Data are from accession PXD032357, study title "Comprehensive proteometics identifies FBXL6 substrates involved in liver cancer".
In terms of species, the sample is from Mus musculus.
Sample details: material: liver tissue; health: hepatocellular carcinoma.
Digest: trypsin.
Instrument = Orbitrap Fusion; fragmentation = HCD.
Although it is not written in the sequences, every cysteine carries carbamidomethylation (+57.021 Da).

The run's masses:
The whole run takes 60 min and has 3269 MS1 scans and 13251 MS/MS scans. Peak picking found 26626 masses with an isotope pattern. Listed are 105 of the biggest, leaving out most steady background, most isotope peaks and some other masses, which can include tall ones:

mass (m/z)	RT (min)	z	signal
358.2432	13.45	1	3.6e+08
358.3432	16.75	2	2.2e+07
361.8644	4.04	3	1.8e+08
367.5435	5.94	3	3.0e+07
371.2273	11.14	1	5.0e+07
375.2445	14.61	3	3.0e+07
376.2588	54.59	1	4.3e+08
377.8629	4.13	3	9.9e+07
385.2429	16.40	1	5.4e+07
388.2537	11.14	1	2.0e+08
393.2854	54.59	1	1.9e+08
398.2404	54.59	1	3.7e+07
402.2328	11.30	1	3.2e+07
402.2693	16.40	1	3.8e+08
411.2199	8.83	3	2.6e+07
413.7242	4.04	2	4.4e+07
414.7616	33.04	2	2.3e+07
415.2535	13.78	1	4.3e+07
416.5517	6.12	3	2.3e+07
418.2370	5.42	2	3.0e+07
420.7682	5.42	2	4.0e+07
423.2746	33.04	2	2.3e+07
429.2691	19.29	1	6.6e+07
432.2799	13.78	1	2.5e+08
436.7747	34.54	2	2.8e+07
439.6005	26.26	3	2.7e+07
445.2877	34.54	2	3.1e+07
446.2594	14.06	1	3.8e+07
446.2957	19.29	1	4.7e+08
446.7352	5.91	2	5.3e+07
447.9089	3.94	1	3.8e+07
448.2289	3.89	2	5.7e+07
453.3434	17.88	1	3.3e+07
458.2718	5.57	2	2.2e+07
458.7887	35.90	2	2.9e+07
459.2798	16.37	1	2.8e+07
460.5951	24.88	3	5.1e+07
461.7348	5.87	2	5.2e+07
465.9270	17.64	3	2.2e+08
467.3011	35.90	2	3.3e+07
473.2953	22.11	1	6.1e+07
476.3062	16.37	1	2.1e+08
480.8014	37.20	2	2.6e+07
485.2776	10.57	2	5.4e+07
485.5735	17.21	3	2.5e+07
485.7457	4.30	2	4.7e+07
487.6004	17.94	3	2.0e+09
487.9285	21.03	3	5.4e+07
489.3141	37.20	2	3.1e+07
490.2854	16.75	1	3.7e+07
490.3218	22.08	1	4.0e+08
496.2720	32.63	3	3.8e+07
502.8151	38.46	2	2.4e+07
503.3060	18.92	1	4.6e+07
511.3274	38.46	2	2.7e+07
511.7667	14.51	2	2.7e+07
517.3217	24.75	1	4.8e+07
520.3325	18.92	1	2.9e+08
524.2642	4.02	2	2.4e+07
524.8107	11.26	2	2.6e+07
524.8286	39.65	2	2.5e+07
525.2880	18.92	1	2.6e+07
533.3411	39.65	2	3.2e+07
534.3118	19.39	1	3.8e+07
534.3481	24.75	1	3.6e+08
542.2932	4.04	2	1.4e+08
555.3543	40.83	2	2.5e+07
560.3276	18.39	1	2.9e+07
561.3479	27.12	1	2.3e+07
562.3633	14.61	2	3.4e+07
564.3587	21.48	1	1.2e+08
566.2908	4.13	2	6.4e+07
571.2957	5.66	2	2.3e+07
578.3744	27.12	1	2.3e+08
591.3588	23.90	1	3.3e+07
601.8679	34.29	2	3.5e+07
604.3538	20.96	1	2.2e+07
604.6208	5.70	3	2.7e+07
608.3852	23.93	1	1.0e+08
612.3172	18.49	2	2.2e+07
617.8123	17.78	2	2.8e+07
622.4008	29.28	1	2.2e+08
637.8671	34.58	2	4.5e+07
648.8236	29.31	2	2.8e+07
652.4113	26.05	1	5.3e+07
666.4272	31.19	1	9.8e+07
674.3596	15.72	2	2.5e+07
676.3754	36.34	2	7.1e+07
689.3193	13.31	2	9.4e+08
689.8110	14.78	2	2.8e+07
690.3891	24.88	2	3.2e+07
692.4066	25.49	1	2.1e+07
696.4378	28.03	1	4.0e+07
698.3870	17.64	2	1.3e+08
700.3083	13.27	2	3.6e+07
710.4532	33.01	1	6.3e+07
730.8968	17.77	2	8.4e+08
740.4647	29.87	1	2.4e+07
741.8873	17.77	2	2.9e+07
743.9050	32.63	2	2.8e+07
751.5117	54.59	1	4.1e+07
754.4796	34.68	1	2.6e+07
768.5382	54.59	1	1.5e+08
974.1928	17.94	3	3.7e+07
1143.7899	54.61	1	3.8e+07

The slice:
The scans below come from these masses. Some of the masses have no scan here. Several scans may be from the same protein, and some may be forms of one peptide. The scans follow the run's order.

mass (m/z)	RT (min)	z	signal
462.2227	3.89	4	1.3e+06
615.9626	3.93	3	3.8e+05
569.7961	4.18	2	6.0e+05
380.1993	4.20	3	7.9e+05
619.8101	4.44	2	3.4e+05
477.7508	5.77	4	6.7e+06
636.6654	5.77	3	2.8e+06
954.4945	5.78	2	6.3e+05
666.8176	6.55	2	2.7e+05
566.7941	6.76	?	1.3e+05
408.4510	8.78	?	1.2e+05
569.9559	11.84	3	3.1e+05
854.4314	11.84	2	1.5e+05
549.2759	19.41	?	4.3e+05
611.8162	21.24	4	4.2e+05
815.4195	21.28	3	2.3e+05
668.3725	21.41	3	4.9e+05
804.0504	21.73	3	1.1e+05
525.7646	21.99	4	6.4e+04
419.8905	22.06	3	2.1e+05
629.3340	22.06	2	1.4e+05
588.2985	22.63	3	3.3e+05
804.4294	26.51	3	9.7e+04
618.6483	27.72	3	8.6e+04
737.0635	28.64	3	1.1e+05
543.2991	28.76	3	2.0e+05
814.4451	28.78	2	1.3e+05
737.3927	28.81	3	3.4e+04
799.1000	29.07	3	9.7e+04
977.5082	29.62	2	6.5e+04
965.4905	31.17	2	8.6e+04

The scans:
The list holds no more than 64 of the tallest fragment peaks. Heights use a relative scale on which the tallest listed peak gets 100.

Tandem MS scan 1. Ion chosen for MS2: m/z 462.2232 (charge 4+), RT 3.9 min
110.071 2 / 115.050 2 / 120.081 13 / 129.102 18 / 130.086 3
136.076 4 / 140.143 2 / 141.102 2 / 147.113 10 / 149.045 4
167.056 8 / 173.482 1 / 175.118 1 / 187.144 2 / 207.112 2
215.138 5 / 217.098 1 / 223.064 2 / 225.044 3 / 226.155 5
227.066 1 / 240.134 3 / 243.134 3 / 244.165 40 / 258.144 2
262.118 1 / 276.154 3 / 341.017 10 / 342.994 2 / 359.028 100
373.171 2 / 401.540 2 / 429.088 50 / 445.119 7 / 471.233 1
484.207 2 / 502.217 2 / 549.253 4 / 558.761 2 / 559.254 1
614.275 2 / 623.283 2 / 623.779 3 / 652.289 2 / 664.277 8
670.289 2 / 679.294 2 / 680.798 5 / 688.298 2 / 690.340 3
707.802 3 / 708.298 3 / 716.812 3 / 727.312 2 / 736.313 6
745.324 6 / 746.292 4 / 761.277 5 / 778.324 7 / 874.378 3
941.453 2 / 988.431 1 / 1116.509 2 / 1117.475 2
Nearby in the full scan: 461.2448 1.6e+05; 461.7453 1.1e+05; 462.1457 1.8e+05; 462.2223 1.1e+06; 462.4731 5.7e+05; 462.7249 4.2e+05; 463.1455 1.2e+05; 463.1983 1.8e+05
Marked peaks:
m/z 147.113: y1
m/z 244.165: y2
m/z 243.134: b2
m/z 1116.509: b9
m/z 558.761: b9^2+
m/z 129.102: y1-H2O
m/z 130.086: y1-NH3
m/z 226.155: y2-H2O
m/z 215.138: a2
Best hit: IEDEKKDEEK[GG]EDPK
ID confidence: probable, 85%
From: Nucleosome assembly protein 1-like 1 (Nap1l1, P28656)

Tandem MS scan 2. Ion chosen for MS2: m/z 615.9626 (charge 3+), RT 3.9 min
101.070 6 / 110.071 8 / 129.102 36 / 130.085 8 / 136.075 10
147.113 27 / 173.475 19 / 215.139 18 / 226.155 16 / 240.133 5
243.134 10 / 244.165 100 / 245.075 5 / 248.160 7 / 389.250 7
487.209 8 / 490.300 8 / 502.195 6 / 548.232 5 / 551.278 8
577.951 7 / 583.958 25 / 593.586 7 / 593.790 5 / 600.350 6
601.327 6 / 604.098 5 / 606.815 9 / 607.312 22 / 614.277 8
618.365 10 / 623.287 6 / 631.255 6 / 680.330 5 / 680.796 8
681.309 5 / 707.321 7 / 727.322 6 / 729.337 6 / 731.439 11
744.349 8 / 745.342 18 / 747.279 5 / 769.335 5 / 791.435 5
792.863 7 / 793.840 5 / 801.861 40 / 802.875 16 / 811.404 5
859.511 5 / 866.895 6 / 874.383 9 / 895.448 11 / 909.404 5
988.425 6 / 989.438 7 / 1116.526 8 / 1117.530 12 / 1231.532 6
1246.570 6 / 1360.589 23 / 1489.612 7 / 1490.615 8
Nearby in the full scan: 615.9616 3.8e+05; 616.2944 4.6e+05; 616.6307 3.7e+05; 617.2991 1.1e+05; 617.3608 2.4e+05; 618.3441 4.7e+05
Same neutral mass as scan 1, in a different charge state and at about the same time. A modification may sit on another residue here, which would move the fragments between the two sites. Recurring here: that scan's b2, y1 and y2.
Marked peaks:
m/z 147.113: y1
m/z 244.165: y2
m/z 989.438: y8
m/z 1117.530: y9
m/z 680.330: y10^2+
m/z 866.895: y13^2+
m/z 243.134: b2
m/z 487.209: b4
m/z 729.337: b5
m/z 744.349: b11^2+
m/z 801.861: b12^2+
m/z 129.102: y1-H2O
m/z 130.085: y1-NH3
m/z 226.155: y2-H2O
m/z 792.863: b12-H2O^2+
m/z 215.139: a2
Best hit: IEDEK[GG]KDEEKEDPK
ID confidence: probable, 95%
From: Nucleosome assembly protein 1-like 1 (Nap1l1, P28656)

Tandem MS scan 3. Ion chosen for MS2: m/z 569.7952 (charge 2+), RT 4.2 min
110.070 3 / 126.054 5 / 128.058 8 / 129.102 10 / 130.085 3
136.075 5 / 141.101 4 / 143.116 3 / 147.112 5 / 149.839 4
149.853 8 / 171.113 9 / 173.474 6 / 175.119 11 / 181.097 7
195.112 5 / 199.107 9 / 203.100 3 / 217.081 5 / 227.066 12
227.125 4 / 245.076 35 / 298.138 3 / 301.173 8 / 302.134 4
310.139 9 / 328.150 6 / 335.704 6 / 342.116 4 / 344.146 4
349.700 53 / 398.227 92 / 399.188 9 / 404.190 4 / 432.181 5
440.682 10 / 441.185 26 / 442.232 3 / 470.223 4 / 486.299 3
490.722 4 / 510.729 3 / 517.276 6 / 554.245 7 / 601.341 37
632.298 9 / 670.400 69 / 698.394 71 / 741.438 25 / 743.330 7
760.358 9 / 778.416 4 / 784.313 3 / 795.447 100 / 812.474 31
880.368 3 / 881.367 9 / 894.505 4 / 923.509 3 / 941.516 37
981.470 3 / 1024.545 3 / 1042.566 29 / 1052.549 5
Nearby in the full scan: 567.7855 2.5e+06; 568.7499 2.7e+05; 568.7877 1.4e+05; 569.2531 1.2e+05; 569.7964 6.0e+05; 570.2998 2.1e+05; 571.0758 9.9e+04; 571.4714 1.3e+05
Marked peaks:
m/z 175.119: y1
m/z 601.341: y4
m/z 301.173: y4^2+
m/z 698.394: y5
m/z 349.700: y5^2+
m/z 795.447: y6
m/z 398.227: y6^2+
m/z 245.076: b2
m/z 344.146: b3
m/z 778.416: y6-NH3
m/z 227.066: b2-H2O
m/z 217.081: a2
m/z 195.112: int PP
Best hit: EDVPPPK[GG]SR
ID confidence: confident, 98%
From: Coxsackievirus and adenovirus receptor homolog (Cxadr, P97792)

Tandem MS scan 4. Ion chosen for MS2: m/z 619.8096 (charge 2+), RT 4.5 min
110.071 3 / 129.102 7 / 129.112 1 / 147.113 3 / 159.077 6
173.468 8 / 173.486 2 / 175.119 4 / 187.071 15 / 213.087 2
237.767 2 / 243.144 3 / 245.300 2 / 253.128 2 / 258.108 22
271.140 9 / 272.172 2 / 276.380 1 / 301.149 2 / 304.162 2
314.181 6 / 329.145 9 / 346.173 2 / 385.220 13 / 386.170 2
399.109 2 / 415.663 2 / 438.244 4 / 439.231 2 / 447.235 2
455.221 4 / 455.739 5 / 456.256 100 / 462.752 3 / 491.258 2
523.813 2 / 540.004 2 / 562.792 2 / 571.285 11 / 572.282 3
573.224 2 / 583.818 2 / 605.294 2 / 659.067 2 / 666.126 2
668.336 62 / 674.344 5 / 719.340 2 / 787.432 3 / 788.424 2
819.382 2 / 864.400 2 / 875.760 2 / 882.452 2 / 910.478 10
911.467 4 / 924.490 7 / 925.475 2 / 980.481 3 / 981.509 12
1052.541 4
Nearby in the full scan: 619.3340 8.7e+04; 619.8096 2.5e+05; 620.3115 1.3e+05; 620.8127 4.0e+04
Marked peaks:
m/z 175.119: y1
m/z 272.172: y2
m/z 456.256: y4
m/z 910.478: y7
m/z 455.739: y7^2+
m/z 981.509: y8
m/z 491.258: y8^2+
m/z 1052.541: y9
m/z 187.071: b2
m/z 258.108: b3
m/z 329.145: b4
m/z 571.285: b5
m/z 668.336: b6
m/z 438.244: y4-H2O
m/z 439.231: y4-NH3
m/z 159.077: a2
m/z 301.149: a4
m/z 213.087: int PD
m/z 314.181: int AK[GG]
m/z 385.220: int AAK[GG]
m/z 455.221: int K[GG]PD
m/z 129.112: Imm-R
Best hit: DAAAK[GG]PDPSPR
ID confidence: confident, 99%
From: Retrotransposon-derived protein PEG10 (Peg10, Q7TN75)

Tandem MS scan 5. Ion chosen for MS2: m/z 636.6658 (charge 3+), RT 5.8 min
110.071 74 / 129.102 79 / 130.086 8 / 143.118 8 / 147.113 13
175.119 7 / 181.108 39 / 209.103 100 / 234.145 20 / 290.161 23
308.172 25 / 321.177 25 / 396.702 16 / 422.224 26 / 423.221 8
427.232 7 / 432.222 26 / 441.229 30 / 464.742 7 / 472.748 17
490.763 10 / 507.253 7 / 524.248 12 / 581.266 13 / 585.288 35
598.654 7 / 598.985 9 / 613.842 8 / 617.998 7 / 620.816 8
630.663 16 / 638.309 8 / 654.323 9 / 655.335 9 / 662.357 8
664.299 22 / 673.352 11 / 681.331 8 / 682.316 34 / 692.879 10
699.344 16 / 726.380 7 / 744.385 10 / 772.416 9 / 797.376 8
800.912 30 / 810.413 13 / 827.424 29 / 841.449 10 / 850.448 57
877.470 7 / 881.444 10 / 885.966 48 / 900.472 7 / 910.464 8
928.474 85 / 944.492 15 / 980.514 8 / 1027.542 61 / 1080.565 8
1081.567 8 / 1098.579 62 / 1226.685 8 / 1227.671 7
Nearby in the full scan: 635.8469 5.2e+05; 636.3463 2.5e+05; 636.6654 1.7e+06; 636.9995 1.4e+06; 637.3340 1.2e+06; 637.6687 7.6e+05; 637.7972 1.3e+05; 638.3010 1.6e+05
Marked peaks:
m/z 147.113: y1
m/z 234.145: y2
m/z 321.177: y3
m/z 422.224: y4
m/z 585.288: y5
m/z 827.424: y6
m/z 928.474: y7
m/z 464.742: y7^2+
m/z 1027.542: y8
m/z 1098.579: y9
m/z 1226.685: y10
m/z 613.842: y10^2+
m/z 692.879: y12^2+
m/z 800.912: y14^2+
m/z 850.448: y15^2+
m/z 885.966: y16^2+
m/z 209.103: b2
m/z 308.172: b3
m/z 524.248: b5
m/z 581.266: b6
m/z 682.316: b7
m/z 810.413: b8
m/z 881.444: b9
m/z 441.229: b9^2+
m/z 980.514: b10
m/z 490.763: b10^2+
m/z 1081.567: b11
m/z 662.357: b12^2+
m/z 129.102: y1-H2O
m/z 130.086: y1-NH3
m/z 910.464: y7-H2O
m/z 1080.565: y9-H2O
m/z 841.449: y15-H2O^2+
m/z 290.161: b3-H2O
m/z 664.299: b7-H2O
m/z 396.702: b8-H2O^2+
m/z 432.222: b9-H2O^2+
m/z 181.108: a2
m/z 654.323: a7
m/z 630.663: prec-H2O^3+
m/z 507.253: int TK[GG]Y
m/z 110.071: Imm-H
Best hit: HAVSEGTKAVTK[GG]YTSSK
ID confidence: confident, 99%
From: Histone H2B type 1-C/E/G (H2bc4, Q6ZWY9) (or a close relative)

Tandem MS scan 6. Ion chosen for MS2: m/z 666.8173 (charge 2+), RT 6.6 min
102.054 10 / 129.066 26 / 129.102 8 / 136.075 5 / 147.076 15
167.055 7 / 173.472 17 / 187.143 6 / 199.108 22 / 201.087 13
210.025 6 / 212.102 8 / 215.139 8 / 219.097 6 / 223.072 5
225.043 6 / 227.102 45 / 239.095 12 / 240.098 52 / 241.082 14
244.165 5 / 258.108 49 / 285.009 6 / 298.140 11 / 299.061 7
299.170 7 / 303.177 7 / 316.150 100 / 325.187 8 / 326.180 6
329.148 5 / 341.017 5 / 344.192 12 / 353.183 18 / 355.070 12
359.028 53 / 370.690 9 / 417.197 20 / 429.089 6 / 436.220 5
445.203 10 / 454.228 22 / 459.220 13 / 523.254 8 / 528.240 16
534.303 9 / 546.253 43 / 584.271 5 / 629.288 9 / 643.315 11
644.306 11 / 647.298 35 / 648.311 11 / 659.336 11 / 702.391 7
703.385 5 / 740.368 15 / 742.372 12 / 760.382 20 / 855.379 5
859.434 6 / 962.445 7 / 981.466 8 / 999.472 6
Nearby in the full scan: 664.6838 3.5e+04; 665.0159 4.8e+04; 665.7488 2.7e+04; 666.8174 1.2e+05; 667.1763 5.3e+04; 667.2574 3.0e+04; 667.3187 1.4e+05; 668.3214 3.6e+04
Marked peaks:
m/z 219.097: y2
m/z 316.150: y3
m/z 417.197: y4
m/z 659.336: y5
m/z 962.445: y8
m/z 258.108: b2
m/z 201.087: y2-H2O
m/z 298.140: y3-H2O
m/z 240.098: b2-H2O
m/z 241.082: b2-NH3
m/z 353.183: b3-H2O
m/z 454.228: b4-H2O
m/z 999.472: b8-H2O
m/z 102.054: a1
m/z 445.203: int SDK[GG]
m/z 459.220: int DK[GG]T
m/z 546.253: int TSDK[GG]
Best hit: EQLTSDK[GG]TPEA
ID confidence: confident, 99%
From: Integrin alpha-8 (Itga8, A2ARA8)

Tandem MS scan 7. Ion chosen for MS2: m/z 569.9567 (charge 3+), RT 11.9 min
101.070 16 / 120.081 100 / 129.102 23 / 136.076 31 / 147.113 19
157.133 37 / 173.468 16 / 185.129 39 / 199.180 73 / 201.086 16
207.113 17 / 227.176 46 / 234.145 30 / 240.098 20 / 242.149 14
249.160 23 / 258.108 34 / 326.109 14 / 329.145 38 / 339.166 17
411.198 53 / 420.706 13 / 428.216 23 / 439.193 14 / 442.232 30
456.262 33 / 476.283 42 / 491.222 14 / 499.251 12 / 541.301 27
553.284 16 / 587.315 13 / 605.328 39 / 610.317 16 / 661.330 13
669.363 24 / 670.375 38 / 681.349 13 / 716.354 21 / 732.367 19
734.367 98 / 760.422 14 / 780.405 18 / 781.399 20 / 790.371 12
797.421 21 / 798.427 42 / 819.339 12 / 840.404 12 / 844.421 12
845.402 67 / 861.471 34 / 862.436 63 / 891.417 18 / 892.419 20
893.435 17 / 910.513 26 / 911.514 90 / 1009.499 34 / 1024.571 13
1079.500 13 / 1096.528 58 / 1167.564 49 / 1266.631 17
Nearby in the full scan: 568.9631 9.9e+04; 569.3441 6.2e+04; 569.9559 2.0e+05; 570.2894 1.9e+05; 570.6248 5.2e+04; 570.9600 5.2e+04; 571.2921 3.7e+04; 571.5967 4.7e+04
Marked peaks:
m/z 147.113: y1
m/z 234.145: y2
m/z 476.283: y3
m/z 605.328: y4
m/z 734.367: y5
m/z 862.436: y6
m/z 1009.499: y7
m/z 1096.528: y8
m/z 1167.564: y9
m/z 1266.631: y10
m/z 185.129: b2
m/z 442.232: b4
m/z 541.301: b5
m/z 129.102: y1-H2O
m/z 587.315: y4-H2O
m/z 716.354: y5-H2O
m/z 844.421: y6-H2O
m/z 845.402: y6-NH3
m/z 1079.500: y8-NH3
m/z 157.133: a2
m/z 201.086: int AE
m/z 240.098: int EQ-H2O
m/z 258.108: int EQ
m/z 329.145: int AEQ
m/z 428.216: int AEQV
m/z 101.070: Imm-Q
m/z 120.081: Imm-F
Best hit: IAEQVASFQEEK[GG]SK
ID confidence: confident, 99%
From: Catenin alpha-1 (Ctnna1, P26231)

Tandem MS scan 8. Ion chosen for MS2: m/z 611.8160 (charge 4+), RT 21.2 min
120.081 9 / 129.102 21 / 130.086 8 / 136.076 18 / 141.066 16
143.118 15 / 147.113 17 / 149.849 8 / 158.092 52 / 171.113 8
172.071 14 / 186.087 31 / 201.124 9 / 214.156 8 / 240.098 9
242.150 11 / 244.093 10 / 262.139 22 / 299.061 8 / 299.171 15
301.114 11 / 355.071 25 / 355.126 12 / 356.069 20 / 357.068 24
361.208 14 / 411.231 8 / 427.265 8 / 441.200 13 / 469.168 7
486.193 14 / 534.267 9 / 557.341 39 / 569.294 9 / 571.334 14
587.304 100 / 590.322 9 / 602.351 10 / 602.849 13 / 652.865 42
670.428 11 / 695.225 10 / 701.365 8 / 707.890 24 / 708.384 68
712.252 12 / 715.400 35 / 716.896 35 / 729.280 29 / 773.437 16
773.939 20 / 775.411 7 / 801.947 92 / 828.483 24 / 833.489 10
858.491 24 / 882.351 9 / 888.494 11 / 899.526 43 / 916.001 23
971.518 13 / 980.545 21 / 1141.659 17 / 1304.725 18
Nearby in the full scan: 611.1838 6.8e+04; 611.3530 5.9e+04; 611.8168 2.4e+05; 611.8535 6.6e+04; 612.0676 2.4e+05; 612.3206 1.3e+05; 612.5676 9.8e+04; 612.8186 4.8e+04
Marked peaks:
m/z 147.113: y1
m/z 262.139: y2
m/z 361.208: y3
m/z 587.304: y5
m/z 715.400: y6
m/z 828.483: y7
m/z 899.526: y8
m/z 1141.659: y9
m/z 571.334: y9^2+
m/z 1304.725: y10
m/z 652.865: y10^2+
m/z 716.896: y11^2+
m/z 773.437: y12^2+
m/z 801.947: y13^2+
m/z 858.491: y14^2+
m/z 916.001: y15^2+
m/z 186.087: b2
m/z 486.193: b5
m/z 729.280: b7
m/z 129.102: y1-H2O
m/z 130.086: y1-NH3
m/z 569.294: y5-H2O
m/z 707.890: y11-H2O^2+
m/z 708.384: y11-NH3^2+
m/z 971.518: y16-NH3^2+
m/z 469.168: b5-NH3
m/z 712.252: b7-NH3
m/z 882.351: b9-NH3
m/z 158.092: a2
m/z 143.118: int LG-CO
m/z 171.113: int LG
m/z 172.071: int GN
m/z 214.156: int IQ-CO
m/z 242.150: int IQ
m/z 244.093: int NE
m/z 299.171: int GIQ
m/z 301.114: int GNE
m/z 427.265: int K[GG]AL
m/z 441.200: int PEVD
m/z 534.267: int QYK[GG]
m/z 136.076: Imm-Y
m/z 773.939: y12^2+ 13C
Best hit: NAGNEQDLGIQYK[GG]ALKPEVDK
ID confidence: confident, 99%
From: Catenin alpha-1 (Ctnna1, P26231)

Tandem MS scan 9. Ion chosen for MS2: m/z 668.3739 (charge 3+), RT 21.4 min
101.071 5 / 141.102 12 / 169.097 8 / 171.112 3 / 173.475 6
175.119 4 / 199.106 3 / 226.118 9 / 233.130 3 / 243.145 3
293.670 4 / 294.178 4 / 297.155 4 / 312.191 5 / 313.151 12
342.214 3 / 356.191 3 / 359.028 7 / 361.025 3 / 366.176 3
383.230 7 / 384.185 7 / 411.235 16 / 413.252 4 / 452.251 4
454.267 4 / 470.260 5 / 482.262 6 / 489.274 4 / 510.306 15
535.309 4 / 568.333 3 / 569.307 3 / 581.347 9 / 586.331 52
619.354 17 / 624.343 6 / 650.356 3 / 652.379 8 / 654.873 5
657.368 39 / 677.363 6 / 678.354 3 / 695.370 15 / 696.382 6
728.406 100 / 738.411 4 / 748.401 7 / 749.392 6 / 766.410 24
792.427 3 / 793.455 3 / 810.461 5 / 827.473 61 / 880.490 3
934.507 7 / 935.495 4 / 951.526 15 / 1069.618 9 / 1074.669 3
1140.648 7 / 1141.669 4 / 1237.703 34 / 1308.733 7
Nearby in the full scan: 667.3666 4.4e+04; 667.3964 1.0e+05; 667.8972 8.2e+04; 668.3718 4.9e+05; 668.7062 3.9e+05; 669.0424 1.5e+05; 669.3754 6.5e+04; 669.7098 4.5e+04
Marked peaks:
m/z 175.119: y1
m/z 489.274: y4
m/z 586.331: y5
m/z 293.670: y5^2+
m/z 657.368: y6
m/z 728.406: y7
m/z 827.473: y8
m/z 1069.618: y9
m/z 535.309: y9^2+
m/z 1140.648: y10
m/z 1237.703: y11
m/z 619.354: y11^2+
m/z 1308.733: y12
m/z 654.873: y12^2+
m/z 810.461: y15^2+
m/z 169.097: b2
m/z 297.155: b3
m/z 384.185: b4
m/z 695.370: b7
m/z 766.410: b8
m/z 934.507: b10
m/z 569.307: y5-NH3
m/z 356.191: y7-NH3^2+
m/z 366.176: b4-H2O
m/z 677.363: b7-H2O
m/z 748.401: b8-H2O
m/z 141.102: a2
m/z 738.411: a8
m/z 171.112: int VA
m/z 199.106: int PT
m/z 226.118: int PQ
m/z 294.178: int PTL-H2O
m/z 312.191: int PTL
m/z 313.151: int PQS
m/z 342.214: int K[GG]V
m/z 383.230: int PTLA
m/z 411.235: int PAK[GG]
m/z 413.252: int AK[GG]V
m/z 510.306: int PAK[GG]V
m/z 652.379: int PAK[GG]VAA
m/z 101.071: Imm-Q
Best hit: APQSPTLAPAK[GG]VAAPNLSR
ID confidence: confident, 99%
From: Coxsackievirus and adenovirus receptor homolog (Cxadr, P97792)

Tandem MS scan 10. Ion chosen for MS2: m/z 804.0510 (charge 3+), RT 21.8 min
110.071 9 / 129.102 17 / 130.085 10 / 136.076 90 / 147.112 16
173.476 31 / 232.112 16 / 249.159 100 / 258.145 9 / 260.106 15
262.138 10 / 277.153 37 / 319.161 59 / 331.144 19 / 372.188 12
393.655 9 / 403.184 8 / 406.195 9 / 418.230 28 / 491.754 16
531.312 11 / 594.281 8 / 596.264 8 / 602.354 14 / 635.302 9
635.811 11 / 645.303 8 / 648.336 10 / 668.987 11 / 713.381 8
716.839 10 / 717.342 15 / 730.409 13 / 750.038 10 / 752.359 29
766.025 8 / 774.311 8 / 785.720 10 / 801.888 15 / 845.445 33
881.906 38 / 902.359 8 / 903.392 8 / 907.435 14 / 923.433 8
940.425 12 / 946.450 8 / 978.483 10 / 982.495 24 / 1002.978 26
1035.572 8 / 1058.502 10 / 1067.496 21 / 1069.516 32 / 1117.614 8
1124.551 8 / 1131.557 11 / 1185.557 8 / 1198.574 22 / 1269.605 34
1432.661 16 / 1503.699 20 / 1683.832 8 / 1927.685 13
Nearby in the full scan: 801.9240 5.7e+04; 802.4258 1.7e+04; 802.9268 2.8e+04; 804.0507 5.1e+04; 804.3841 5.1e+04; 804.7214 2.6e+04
Marked peaks:
m/z 147.112: y1
m/z 262.138: y2
m/z 319.161: y3
m/z 418.230: y4
m/z 531.312: y5
m/z 602.354: y6
m/z 730.409: y7
m/z 845.445: y8
m/z 982.495: y9
m/z 491.754: y9^2+
m/z 1069.516: y10
m/z 1198.574: y11
m/z 1269.605: y12
m/z 635.302: y12^2+
m/z 1432.661: y13
m/z 716.839: y13^2+
m/z 1503.699: y14
m/z 752.359: y14^2+
m/z 801.888: y15^2+
m/z 881.906: y16^2+
m/z 1002.978: y17^2+
m/z 668.987: y17^3+
m/z 1067.496: y18^2+
m/z 277.153: b2
m/z 406.195: b3
m/z 648.336: b4
m/z 907.435: b6
m/z 978.483: b7
m/z 940.425: b15^2+
m/z 129.102: y1-H2O
m/z 130.085: y1-NH3
m/z 713.381: y7-NH3
m/z 1058.502: y18-H2O^2+
m/z 249.159: a2
m/z 232.112: int CV-CO
m/z 260.106: int CV
m/z 331.144: int CVA
m/z 372.188: int EK[GG]
m/z 645.303: int LEK[GG]C
m/z 110.071: Imm-H
m/z 136.076: Imm-Y
m/z 717.342: y13^2+ 13C
Best hit: YLEK[GG]CVAYAESHDQALVGDK
ID confidence: confident, 99%
From: 1,4-alpha-glucan-branching enzyme (Gbe1, Q9D6Y9)

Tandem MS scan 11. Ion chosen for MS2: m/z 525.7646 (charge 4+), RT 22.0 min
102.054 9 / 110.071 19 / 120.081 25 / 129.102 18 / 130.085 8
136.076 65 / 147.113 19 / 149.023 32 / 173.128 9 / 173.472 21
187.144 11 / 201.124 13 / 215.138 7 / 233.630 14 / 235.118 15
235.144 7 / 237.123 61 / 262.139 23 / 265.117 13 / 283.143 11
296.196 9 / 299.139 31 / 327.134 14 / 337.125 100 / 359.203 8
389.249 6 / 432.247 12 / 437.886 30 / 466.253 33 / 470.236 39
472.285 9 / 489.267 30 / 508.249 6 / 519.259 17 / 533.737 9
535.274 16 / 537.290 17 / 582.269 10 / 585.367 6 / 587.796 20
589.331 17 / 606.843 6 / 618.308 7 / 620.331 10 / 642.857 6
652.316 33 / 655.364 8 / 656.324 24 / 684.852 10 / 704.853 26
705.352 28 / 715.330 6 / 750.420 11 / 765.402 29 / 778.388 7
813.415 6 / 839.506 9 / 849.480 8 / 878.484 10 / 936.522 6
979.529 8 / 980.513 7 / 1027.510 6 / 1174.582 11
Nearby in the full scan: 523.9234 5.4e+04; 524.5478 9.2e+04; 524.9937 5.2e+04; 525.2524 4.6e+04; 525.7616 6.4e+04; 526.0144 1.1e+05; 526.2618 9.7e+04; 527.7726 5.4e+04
Marked peaks:
m/z 147.113: y1
m/z 262.139: y2
m/z 432.247: y4
m/z 489.267: y5
m/z 618.308: y6
m/z 535.274: b8^2+
m/z 620.331: b10^2+
m/z 684.852: b11^2+
m/z 129.102: y1-H2O
m/z 130.085: y1-NH3
m/z 715.330: y7-NH3
m/z 102.054: Imm-E
m/z 110.071: Imm-H
m/z 120.081: Imm-F
Best hit: K[GG]FSQVLHDIGENEGGIDK
ID confidence: probable, 90%
From: 1,4-alpha-glucan-branching enzyme (Gbe1, Q9D6Y9)

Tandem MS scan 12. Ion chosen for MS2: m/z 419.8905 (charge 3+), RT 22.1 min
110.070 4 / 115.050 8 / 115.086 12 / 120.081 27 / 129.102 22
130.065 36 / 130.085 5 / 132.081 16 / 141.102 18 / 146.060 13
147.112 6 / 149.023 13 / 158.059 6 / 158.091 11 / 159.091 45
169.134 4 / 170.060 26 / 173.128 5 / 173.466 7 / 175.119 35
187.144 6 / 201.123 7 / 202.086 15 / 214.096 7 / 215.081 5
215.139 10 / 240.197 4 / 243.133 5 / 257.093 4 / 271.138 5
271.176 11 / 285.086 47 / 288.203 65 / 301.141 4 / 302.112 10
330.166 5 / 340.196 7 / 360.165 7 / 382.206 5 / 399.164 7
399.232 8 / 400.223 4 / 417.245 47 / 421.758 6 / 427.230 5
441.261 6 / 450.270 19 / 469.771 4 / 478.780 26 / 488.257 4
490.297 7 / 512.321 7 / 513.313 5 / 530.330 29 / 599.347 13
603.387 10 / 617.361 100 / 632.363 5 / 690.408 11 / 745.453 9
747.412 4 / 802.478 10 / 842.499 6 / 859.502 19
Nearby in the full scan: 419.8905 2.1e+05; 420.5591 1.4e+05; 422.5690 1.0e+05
Marked peaks:
m/z 175.119: y1
m/z 288.203: y2
m/z 417.245: y3
m/z 530.330: y4
m/z 617.361: y5
m/z 859.502: y6
m/z 478.780: y7^2+
m/z 302.112: b2
m/z 399.164: b3
m/z 158.091: y1-NH3
m/z 271.176: y2-NH3
m/z 399.232: y3-H2O
m/z 400.223: y3-NH3
m/z 512.321: y4-H2O
m/z 599.347: y5-H2O
m/z 469.771: y7-H2O^2+
m/z 173.128: int SL-CO
m/z 201.123: int SL
m/z 215.139: int LE-CO
m/z 243.133: int LE
m/z 330.166: int SLE
m/z 340.196: int PK[GG]
m/z 427.230: int PK[GG]S
m/z 159.091: Imm-W
Best hit: WDPK[GG]SLEIR
ID confidence: confident, 99%
From: Catenin alpha-1 (Ctnna1, P26231) (or a close relative)

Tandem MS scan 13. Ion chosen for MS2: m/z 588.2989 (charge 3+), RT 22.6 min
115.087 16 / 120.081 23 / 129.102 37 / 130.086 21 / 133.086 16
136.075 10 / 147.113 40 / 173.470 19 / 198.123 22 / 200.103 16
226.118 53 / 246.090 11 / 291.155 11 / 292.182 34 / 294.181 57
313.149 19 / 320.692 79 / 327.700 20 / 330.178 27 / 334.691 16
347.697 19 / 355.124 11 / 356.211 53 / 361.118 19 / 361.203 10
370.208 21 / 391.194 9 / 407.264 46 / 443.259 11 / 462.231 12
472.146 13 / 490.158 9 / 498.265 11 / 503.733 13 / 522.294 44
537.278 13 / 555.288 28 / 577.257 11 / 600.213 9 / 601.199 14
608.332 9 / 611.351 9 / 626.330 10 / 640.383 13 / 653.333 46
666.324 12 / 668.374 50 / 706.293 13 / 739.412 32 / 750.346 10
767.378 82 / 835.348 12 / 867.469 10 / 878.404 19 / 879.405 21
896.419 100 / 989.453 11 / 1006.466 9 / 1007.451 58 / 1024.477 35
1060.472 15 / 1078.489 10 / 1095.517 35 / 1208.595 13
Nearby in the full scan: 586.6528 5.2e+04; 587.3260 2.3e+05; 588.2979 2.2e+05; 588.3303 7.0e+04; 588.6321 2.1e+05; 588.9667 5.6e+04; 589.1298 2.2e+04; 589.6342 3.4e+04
Marked peaks:
m/z 147.113: y1
m/z 294.181: y2
m/z 407.264: y3
m/z 522.294: y4
m/z 653.333: y5
m/z 767.378: y6
m/z 896.419: y7
m/z 1024.477: y8
m/z 1095.517: y9
m/z 1208.595: y10
m/z 226.118: b2
m/z 313.149: b3
m/z 555.288: b4
m/z 668.374: b5
m/z 334.691: b5^2+
m/z 739.412: b6
m/z 370.208: b6^2+
m/z 867.469: b7
m/z 129.102: y1-H2O
m/z 130.086: y1-NH3
m/z 750.346: y6-NH3
m/z 878.404: y7-H2O
m/z 1006.466: y8-H2O
m/z 1007.451: y8-NH3
m/z 503.733: y8-H2O^2+
m/z 1078.489: y9-NH3
m/z 537.278: b4-H2O
m/z 361.203: b6-H2O^2+
m/z 198.123: a2
m/z 640.383: a5
m/z 200.103: int AQ
m/z 246.090: int NM
m/z 330.178: int SK[GG]
m/z 361.118: int NMD
m/z 443.259: int SK[GG]L
m/z 490.158: int ENMD
m/z 120.081: Imm-F
Best hit: PQSK[GG]LAQENMDLFK
ID confidence: confident, 99%
From: Catenin alpha-1 (Ctnna1, P26231)

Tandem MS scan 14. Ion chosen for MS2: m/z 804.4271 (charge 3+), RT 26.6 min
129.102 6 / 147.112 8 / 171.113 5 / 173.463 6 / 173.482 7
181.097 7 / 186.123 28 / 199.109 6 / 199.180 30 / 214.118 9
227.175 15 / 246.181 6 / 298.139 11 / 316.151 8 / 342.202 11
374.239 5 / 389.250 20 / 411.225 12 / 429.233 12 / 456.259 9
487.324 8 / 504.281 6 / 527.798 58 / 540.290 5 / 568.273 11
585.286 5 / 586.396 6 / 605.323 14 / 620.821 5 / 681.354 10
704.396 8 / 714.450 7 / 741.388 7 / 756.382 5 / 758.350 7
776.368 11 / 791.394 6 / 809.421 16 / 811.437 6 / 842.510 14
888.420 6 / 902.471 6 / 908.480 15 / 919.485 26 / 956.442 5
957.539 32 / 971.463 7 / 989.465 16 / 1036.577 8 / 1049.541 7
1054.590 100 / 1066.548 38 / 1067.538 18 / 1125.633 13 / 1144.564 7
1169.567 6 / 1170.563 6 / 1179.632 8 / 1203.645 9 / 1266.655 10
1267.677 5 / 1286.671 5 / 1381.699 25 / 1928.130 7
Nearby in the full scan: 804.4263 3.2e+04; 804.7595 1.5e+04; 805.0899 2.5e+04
Marked peaks:
m/z 147.112: y1
m/z 246.181: y2
m/z 374.239: y3
m/z 487.324: y4
m/z 586.396: y5
m/z 714.450: y6
m/z 842.510: y8
m/z 957.539: y9
m/z 1054.590: y10
m/z 527.798: y10^2+
m/z 1125.633: y11
m/z 214.118: b2
m/z 456.259: b3
m/z 741.388: b6
m/z 888.420: b7
m/z 989.465: b8
m/z 129.102: y1-H2O
m/z 971.463: b8-H2O
m/z 1169.567: b10-H2O
m/z 585.286: b10-H2O^2+
m/z 776.368: b14-H2O^2+
m/z 186.123: a2
m/z 171.113: int GL
m/z 181.097: int TP-H2O
m/z 199.109: int TP
m/z 568.273: int PN[Deamidated]GAQV
m/z 1170.563: b10-H2O 13C
Best hit: NVK[GG]DGLM[Oxidation]TPTVAPN[Deamidated]GAQVLQVK
ID confidence: probable, 90%
From: Retrotransposon-derived protein PEG10 (Peg10, Q7TN75)

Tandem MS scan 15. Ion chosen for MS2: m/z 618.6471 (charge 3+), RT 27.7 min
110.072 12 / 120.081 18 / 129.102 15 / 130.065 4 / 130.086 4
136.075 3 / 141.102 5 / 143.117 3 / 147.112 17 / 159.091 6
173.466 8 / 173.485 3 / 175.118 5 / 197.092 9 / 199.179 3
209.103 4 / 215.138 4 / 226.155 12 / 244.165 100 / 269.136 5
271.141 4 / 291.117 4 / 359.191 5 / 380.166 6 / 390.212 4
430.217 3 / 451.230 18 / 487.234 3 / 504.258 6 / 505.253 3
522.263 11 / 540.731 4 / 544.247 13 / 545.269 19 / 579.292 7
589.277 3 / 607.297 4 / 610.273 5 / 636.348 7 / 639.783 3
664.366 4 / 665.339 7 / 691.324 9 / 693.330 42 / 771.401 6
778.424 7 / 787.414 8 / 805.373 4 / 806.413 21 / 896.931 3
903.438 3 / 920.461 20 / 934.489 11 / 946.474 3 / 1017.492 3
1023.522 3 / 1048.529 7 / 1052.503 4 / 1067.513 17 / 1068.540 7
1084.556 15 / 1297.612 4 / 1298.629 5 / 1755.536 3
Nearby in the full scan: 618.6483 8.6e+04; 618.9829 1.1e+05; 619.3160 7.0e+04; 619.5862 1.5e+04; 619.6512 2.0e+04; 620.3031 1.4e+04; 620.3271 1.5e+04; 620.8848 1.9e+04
Marked peaks:
m/z 147.112: y1
m/z 244.165: y2
m/z 359.191: y3
m/z 545.269: y4
m/z 787.414: y5
m/z 934.489: y6
m/z 1048.529: y7
m/z 451.230: b4
m/z 522.263: b5
m/z 579.292: b6
m/z 693.330: b7
m/z 806.413: b8
m/z 920.461: b9
m/z 1067.513: b10
m/z 129.102: y1-H2O
m/z 130.086: y1-NH3
m/z 226.155: y2-H2O
m/z 197.092: b2-H2O
m/z 504.258: b5-H2O
m/z 903.438: b9-NH3
m/z 665.339: a7
m/z 778.424: a8
m/z 209.103: int HA
m/z 380.166: int HAGN
m/z 390.212: int FK[GG]
m/z 544.247: int K[GG]WD
m/z 110.072: Imm-H
m/z 120.081: Imm-F
m/z 159.091: Imm-W
Best hit: [Acetyl]-TAVHAGNINFK[GG]WDPK
ID confidence: confident, 99%
From: Catenin alpha-1 (Ctnna1, P26231)

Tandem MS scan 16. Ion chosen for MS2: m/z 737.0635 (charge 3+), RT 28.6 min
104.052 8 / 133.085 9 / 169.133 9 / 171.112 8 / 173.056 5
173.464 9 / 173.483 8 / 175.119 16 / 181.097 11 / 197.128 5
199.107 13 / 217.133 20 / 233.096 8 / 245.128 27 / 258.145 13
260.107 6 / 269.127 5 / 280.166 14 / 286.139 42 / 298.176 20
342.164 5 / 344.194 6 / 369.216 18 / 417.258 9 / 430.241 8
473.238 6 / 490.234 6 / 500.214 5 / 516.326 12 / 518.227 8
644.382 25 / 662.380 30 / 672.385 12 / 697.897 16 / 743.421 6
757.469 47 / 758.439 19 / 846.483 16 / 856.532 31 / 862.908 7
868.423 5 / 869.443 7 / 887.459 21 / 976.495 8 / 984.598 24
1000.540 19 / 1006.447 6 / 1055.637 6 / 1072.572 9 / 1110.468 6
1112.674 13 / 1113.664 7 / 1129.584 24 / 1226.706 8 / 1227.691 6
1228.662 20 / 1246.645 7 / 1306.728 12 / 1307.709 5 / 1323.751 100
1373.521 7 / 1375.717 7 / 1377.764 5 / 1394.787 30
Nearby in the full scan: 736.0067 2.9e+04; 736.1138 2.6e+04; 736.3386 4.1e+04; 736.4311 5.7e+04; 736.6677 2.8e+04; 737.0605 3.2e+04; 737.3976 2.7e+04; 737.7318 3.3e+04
Marked peaks:
m/z 175.119: y1
m/z 417.258: y2
m/z 516.326: y3
m/z 644.382: y4
m/z 757.469: y5
m/z 856.532: y6
m/z 984.598: y7
m/z 1055.637: y8
m/z 1226.706: y10
m/z 1323.751: y11
m/z 662.380: y11^2+
m/z 1394.787: y12
m/z 697.897: y12^2+
m/z 846.483: y15^2+
m/z 173.056: b2
m/z 286.139: b3
m/z 518.227: b5
m/z 1306.728: y11-NH3
m/z 1377.764: y12-NH3
m/z 500.214: b5-H2O
m/z 868.423: b9-H2O
m/z 258.145: a3
m/z 490.234: a5
m/z 171.112: int GL
m/z 181.097: int TP-H2O
m/z 199.107: int TP
m/z 233.096: int MT
m/z 269.127: int PNG
m/z 280.166: int PTV-H2O
m/z 298.176: int PTV
m/z 369.216: int PTVA
m/z 104.052: Imm-M
Best hit: DGLMTPTVAPNGAQVLQVK[GG]R
ID confidence: confident, 99%
From: Retrotransposon-derived protein PEG10 (Peg10, Q7TN75)

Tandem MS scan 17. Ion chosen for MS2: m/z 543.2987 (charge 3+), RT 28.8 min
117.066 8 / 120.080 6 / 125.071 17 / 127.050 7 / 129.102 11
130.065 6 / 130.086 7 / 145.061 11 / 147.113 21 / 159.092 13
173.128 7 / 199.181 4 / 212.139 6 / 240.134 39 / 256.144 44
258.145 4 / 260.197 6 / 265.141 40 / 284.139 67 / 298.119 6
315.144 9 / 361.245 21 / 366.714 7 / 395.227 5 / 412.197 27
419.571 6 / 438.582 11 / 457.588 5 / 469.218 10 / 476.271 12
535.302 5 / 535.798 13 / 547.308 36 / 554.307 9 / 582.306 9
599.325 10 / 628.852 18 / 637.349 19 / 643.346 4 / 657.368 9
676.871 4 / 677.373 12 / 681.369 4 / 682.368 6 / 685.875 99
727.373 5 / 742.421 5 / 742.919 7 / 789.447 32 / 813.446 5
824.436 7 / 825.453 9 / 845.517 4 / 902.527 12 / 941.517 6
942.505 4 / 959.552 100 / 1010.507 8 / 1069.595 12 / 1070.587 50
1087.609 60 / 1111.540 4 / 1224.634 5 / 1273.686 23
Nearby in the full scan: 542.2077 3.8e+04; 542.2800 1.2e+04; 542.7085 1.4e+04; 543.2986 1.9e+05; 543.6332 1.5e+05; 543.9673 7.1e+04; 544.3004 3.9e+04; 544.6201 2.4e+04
Marked peaks:
m/z 147.113: y1
m/z 260.197: y2
m/z 361.245: y3
m/z 476.271: y4
m/z 547.308: y5
m/z 789.447: y6
m/z 395.227: y6^2+
m/z 902.527: y7
m/z 959.552: y8
m/z 1087.609: y9
m/z 1273.686: y10
m/z 637.349: y10^2+
m/z 685.875: y11^2+
m/z 457.588: y11^3+
m/z 742.421: y12^2+
m/z 145.061: b2
m/z 258.145: b3
m/z 129.102: y1-H2O
m/z 130.086: y1-NH3
m/z 1069.595: y9-H2O
m/z 1070.587: y9-NH3
m/z 535.302: y9-H2O^2+
m/z 535.798: y9-NH3^2+
m/z 676.871: y11-H2O^2+
m/z 127.050: b2-H2O
m/z 240.134: b3-H2O
m/z 117.066: a2
m/z 256.144: int PW-CO
m/z 284.139: int PW
m/z 315.144: int WQ
m/z 412.197: int PWQ
m/z 469.218: int PWQG
m/z 582.306: int PWQGL
m/z 824.436: int PWQGLK[GG]
m/z 159.092: Imm-W
m/z 742.919: y12^2+ 13C
Best hit: GSLPWQGLK[GG]ADTLK
ID confidence: confident, 99%
From: Casein kinase I isoform gamma-1 (Csnk1g1, Q8BTH8) (or a close relative)

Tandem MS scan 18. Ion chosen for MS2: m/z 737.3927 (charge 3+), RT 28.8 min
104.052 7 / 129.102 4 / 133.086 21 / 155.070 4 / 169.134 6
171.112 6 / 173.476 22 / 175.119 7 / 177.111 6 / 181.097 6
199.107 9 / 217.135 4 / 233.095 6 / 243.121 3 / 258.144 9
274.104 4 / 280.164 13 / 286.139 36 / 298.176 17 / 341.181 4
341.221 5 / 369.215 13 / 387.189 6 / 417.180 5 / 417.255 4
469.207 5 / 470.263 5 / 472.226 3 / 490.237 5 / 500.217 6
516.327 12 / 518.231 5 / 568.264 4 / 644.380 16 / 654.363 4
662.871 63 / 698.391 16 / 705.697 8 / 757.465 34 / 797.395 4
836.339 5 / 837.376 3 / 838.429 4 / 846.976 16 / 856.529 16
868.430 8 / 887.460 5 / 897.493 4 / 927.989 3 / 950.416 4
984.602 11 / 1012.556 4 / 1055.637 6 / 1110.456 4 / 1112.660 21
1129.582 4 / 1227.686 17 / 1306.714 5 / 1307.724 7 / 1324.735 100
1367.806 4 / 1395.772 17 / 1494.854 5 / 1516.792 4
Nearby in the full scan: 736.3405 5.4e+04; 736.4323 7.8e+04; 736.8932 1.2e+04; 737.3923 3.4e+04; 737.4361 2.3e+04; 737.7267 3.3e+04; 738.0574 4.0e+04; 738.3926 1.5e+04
Compared with scan 16, this peptide measures about 0.99 Da heavier. The peaks in common include that scan's y1, y2, y3, y4, y5, y6, y7 and y8. Moved by the same mass, divided by the ion's charge: scan 16's y10 to 1227.686, y11 to 1324.735, y11^2+ to 662.871, y12 to 1395.772, y12^2+ to 698.391.
Marked peaks:
m/z 175.119: y1
m/z 417.255: y2
m/z 516.327: y3
m/z 644.380: y4
m/z 757.465: y5
m/z 856.529: y6
m/z 984.602: y7
m/z 1055.637: y8
m/z 1112.660: y9
m/z 1227.686: y10
m/z 1324.735: y11
m/z 662.871: y11^2+
m/z 1395.772: y12
m/z 698.391: y12^2+
m/z 1494.854: y13
m/z 846.976: y15^2+
m/z 897.493: y16^2+
m/z 286.139: b3
m/z 417.180: b4
m/z 518.231: b5
m/z 1307.724: y11-NH3
m/z 654.363: y11-NH3^2+
m/z 500.217: b5-H2O
m/z 797.395: b8-H2O
m/z 868.430: b9-H2O
m/z 258.144: a3
m/z 490.237: a5
m/z 171.112: int GL
m/z 181.097: int TP-H2O
m/z 199.107: int TP
m/z 233.095: int MT
m/z 280.164: int PTV-H2O
m/z 298.176: int PTV
m/z 341.221: int QVL
m/z 369.215: int PTVA
m/z 469.207: int PN[Deamidated]GAQ
m/z 104.052: Imm-M
Best hit: DGLMTPTVAPN[Deamidated]GAQVLQVK[GG]R
ID confidence: probable, 90%
From: Retrotransposon-derived protein PEG10 (Peg10, Q7TN75)

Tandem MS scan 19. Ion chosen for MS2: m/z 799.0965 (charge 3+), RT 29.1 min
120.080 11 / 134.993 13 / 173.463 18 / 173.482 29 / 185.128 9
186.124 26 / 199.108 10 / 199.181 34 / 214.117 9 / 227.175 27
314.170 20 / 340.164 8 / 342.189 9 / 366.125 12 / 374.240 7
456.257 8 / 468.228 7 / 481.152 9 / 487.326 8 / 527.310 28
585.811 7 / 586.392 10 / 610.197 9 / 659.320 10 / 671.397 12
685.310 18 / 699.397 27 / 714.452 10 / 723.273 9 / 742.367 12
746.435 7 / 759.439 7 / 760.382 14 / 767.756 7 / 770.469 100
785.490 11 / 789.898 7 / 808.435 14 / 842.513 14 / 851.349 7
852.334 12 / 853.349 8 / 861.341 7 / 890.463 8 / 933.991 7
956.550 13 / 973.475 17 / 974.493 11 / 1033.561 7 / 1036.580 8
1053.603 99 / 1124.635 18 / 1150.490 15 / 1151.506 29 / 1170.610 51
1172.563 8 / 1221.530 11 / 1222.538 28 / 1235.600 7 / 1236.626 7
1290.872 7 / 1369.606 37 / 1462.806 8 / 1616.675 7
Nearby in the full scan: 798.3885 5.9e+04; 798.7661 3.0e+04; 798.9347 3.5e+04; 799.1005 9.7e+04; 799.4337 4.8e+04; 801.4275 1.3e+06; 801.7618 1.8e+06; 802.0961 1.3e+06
Marked peaks:
m/z 374.240: y3
m/z 487.326: y4
m/z 586.392: y5
m/z 714.452: y6
m/z 785.490: y7
m/z 842.513: y8
m/z 956.550: y9
m/z 1053.603: y10
m/z 527.310: y10^2+
m/z 1124.635: y11
m/z 214.117: b2
m/z 456.257: b3
m/z 973.475: b8
m/z 1036.580: y10-NH3
m/z 186.124: a2
m/z 340.164: int APNG
Best hit: NVK[GG]DGLMTPTVAPNGAQVLQVK at M+1
ID confidence: probable, 95%
From: Retrotransposon-derived protein PEG10 (Peg10, Q7TN75)

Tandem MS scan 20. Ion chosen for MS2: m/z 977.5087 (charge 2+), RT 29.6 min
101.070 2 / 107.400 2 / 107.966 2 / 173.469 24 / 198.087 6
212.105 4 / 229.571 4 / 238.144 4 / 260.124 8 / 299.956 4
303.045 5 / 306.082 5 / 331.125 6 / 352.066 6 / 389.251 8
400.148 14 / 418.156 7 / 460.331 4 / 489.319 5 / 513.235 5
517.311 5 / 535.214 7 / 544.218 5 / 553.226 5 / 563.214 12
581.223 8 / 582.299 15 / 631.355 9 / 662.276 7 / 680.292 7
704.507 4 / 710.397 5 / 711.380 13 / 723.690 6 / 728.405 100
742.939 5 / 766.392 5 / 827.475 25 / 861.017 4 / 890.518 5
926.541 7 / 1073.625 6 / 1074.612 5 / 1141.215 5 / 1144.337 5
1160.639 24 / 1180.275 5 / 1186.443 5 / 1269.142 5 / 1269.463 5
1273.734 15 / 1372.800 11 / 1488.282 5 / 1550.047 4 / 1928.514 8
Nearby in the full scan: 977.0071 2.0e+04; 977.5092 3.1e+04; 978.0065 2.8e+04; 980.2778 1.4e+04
Marked peaks:
m/z 389.251: y2
m/z 517.311: y3
m/z 631.355: y4
m/z 728.405: y5
m/z 827.475: y6
m/z 926.541: y7
m/z 1073.625: y8
m/z 1160.639: y9
m/z 1273.734: y10
m/z 1372.800: y11
m/z 331.125: b3
m/z 418.156: b4
m/z 581.223: b5
m/z 680.292: b6
m/z 711.380: y5-NH3
m/z 400.148: b4-H2O
m/z 563.214: b5-H2O
m/z 662.276: b6-H2O
m/z 553.226: a5
m/z 212.105: int PN
m/z 582.299: int PNQK[GG]
m/z 101.070: Imm-Q
Best hit: SDQSYVISFVVPNQK[GG]K at M+1
ID confidence: confident, 98%
From: Long-chain-fatty-acid--CoA ligase 4 (Acsl4, Q9QUJ7)

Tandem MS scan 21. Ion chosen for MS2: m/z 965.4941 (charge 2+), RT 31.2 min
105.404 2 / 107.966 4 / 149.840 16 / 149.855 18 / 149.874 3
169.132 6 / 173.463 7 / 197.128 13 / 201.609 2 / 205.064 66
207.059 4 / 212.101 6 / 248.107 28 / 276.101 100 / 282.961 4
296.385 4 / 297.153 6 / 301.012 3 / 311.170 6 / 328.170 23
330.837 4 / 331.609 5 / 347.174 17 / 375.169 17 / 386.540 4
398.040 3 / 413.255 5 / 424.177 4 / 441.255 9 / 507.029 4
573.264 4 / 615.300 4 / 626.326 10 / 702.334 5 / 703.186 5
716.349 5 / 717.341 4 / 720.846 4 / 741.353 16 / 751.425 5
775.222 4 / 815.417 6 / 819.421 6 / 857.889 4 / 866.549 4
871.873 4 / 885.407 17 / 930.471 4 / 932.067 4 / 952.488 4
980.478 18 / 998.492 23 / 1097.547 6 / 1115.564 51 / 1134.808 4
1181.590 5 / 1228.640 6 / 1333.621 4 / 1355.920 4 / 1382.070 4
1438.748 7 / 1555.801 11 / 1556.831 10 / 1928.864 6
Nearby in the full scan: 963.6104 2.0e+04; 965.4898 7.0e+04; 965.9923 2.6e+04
Marked peaks:
m/z 819.421: y7
m/z 1115.564: y10
m/z 1228.640: y11
m/z 1555.801: y14
m/z 205.064: b2
m/z 276.101: b3
m/z 375.169: b4
m/z 702.334: b7
m/z 815.417: b8
m/z 1097.547: y10-H2O
m/z 212.101: b3-CH4SO
m/z 311.170: b4-CH4SO
m/z 248.107: a3
m/z 347.174: a4
m/z 169.132: int VP-CO
m/z 197.128: int VP
m/z 297.153: int PAQ
m/z 328.170: int PVM
m/z 441.255: int PVMI
m/z 573.264: int QSK[GG]D
m/z 626.326: int PAQSK[GG]
m/z 741.353: int PAQSK[GG]D
Best hit: M[Oxidation]GAVPVMIPAQSK[GG]DGSIV
ID confidence: probable, 90%
From: Coxsackievirus and adenovirus receptor homolog (Cxadr, P97792)

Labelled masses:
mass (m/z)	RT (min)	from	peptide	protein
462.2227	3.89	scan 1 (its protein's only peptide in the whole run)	IEDEKKDEEK[GG]EDPK	Nap1l1 (rests on one peptide)
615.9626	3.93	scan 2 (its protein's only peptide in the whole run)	IEDEK[GG]KDEEKEDPK	Nap1l1 (rests on one peptide)
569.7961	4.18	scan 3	EDVPPPK[GG]SR	Cxadr
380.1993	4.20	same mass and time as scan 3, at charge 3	EDVPPPK[GG]SR	Cxadr
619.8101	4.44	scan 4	DAAAK[GG]PDPSPR	Peg10
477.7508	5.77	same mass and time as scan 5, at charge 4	HAVSEGTKAVTK[GG]YTSSK	H2bc4 (or a close relative)
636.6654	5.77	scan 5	HAVSEGTKAVTK[GG]YTSSK	H2bc4 (or a close relative)
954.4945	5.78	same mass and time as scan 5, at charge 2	HAVSEGTKAVTK[GG]YTSSK	H2bc4 (or a close relative)
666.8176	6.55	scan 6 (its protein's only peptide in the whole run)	EQLTSDK[GG]TPEA	Itga8 (rests on one peptide)
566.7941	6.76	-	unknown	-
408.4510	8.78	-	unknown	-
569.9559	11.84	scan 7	IAEQVASFQEEK[GG]SK	Ctnna1
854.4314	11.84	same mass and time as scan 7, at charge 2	IAEQVASFQEEK[GG]SK	Ctnna1
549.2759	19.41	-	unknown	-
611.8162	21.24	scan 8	NAGNEQDLGIQYK[GG]ALKPEVDK	Ctnna1
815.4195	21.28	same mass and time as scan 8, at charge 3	NAGNEQDLGIQYK[GG]ALKPEVDK	Ctnna1
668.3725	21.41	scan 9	APQSPTLAPAK[GG]VAAPNLSR	Cxadr
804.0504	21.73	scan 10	YLEK[GG]CVAYAESHDQALVGDK	Gbe1
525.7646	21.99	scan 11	K[GG]FSQVLHDIGENEGGIDK	Gbe1
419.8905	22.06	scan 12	WDPK[GG]SLEIR	Ctnna1 (or a close relative)
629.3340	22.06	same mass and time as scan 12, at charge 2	WDPK[GG]SLEIR	Ctnna1 (or a close relative)
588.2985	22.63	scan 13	PQSK[GG]LAQENMDLFK	Ctnna1
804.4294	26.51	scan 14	NVK[GG]DGLM[Oxidation]TPTVAPN[Deamidated]GAQVLQVK	Peg10
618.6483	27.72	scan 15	[Acetyl]-TAVHAGNINFK[GG]WDPK	Ctnna1
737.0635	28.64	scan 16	DGLMTPTVAPNGAQVLQVK[GG]R	Peg10
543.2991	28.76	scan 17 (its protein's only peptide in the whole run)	GSLPWQGLK[GG]ADTLK	Csnk1g1 (or a close relative) (rests on one peptide)
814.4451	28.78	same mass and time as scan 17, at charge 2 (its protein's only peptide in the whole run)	GSLPWQGLK[GG]ADTLK	Csnk1g1 (or a close relative) (rests on one peptide)
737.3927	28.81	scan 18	DGLMTPTVAPN[Deamidated]GAQVLQVK[GG]R	Peg10
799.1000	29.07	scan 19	NVK[GG]DGLMTPTVAPNGAQVLQVK at M+1	Peg10
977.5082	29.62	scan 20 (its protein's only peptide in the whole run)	SDQSYVISFVVPNQK[GG]K at M+1	Acsl4 (rests on one peptide)
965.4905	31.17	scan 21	M[Oxidation]GAVPVMIPAQSK[GG]DGSIV	Cxadr

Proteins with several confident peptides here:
- Scans 3, 9 and 21: 3 peptides of Coxsackievirus and adenovirus receptor homolog (Cxadr, P97792). These scans cover residues 279-287 and 329-365 of its 365 residues.
- Scans 4, 14, 16, 18 and 19: 3 peptides of Retrotransposon-derived protein PEG10 (Peg10, Q7TN75). These scans cover residues 299-309 and 811-833 of its 958 residues.
- Scans 7, 8, 12, 13 and 15: 5 peptides of Catenin alpha-1 (Ctnna1, P26231). These scans cover residues 2-21, 166-186, 475-488 and 684-697 of its 906 residues. 1 of the peptides could also come from a close relative.
- Scans 10 and 11: 2 peptides of 1,4-alpha-glucan-branching enzyme (Gbe1, Q9D6Y9). These scans cover residues 51-68 and 469-488 of its 702 residues.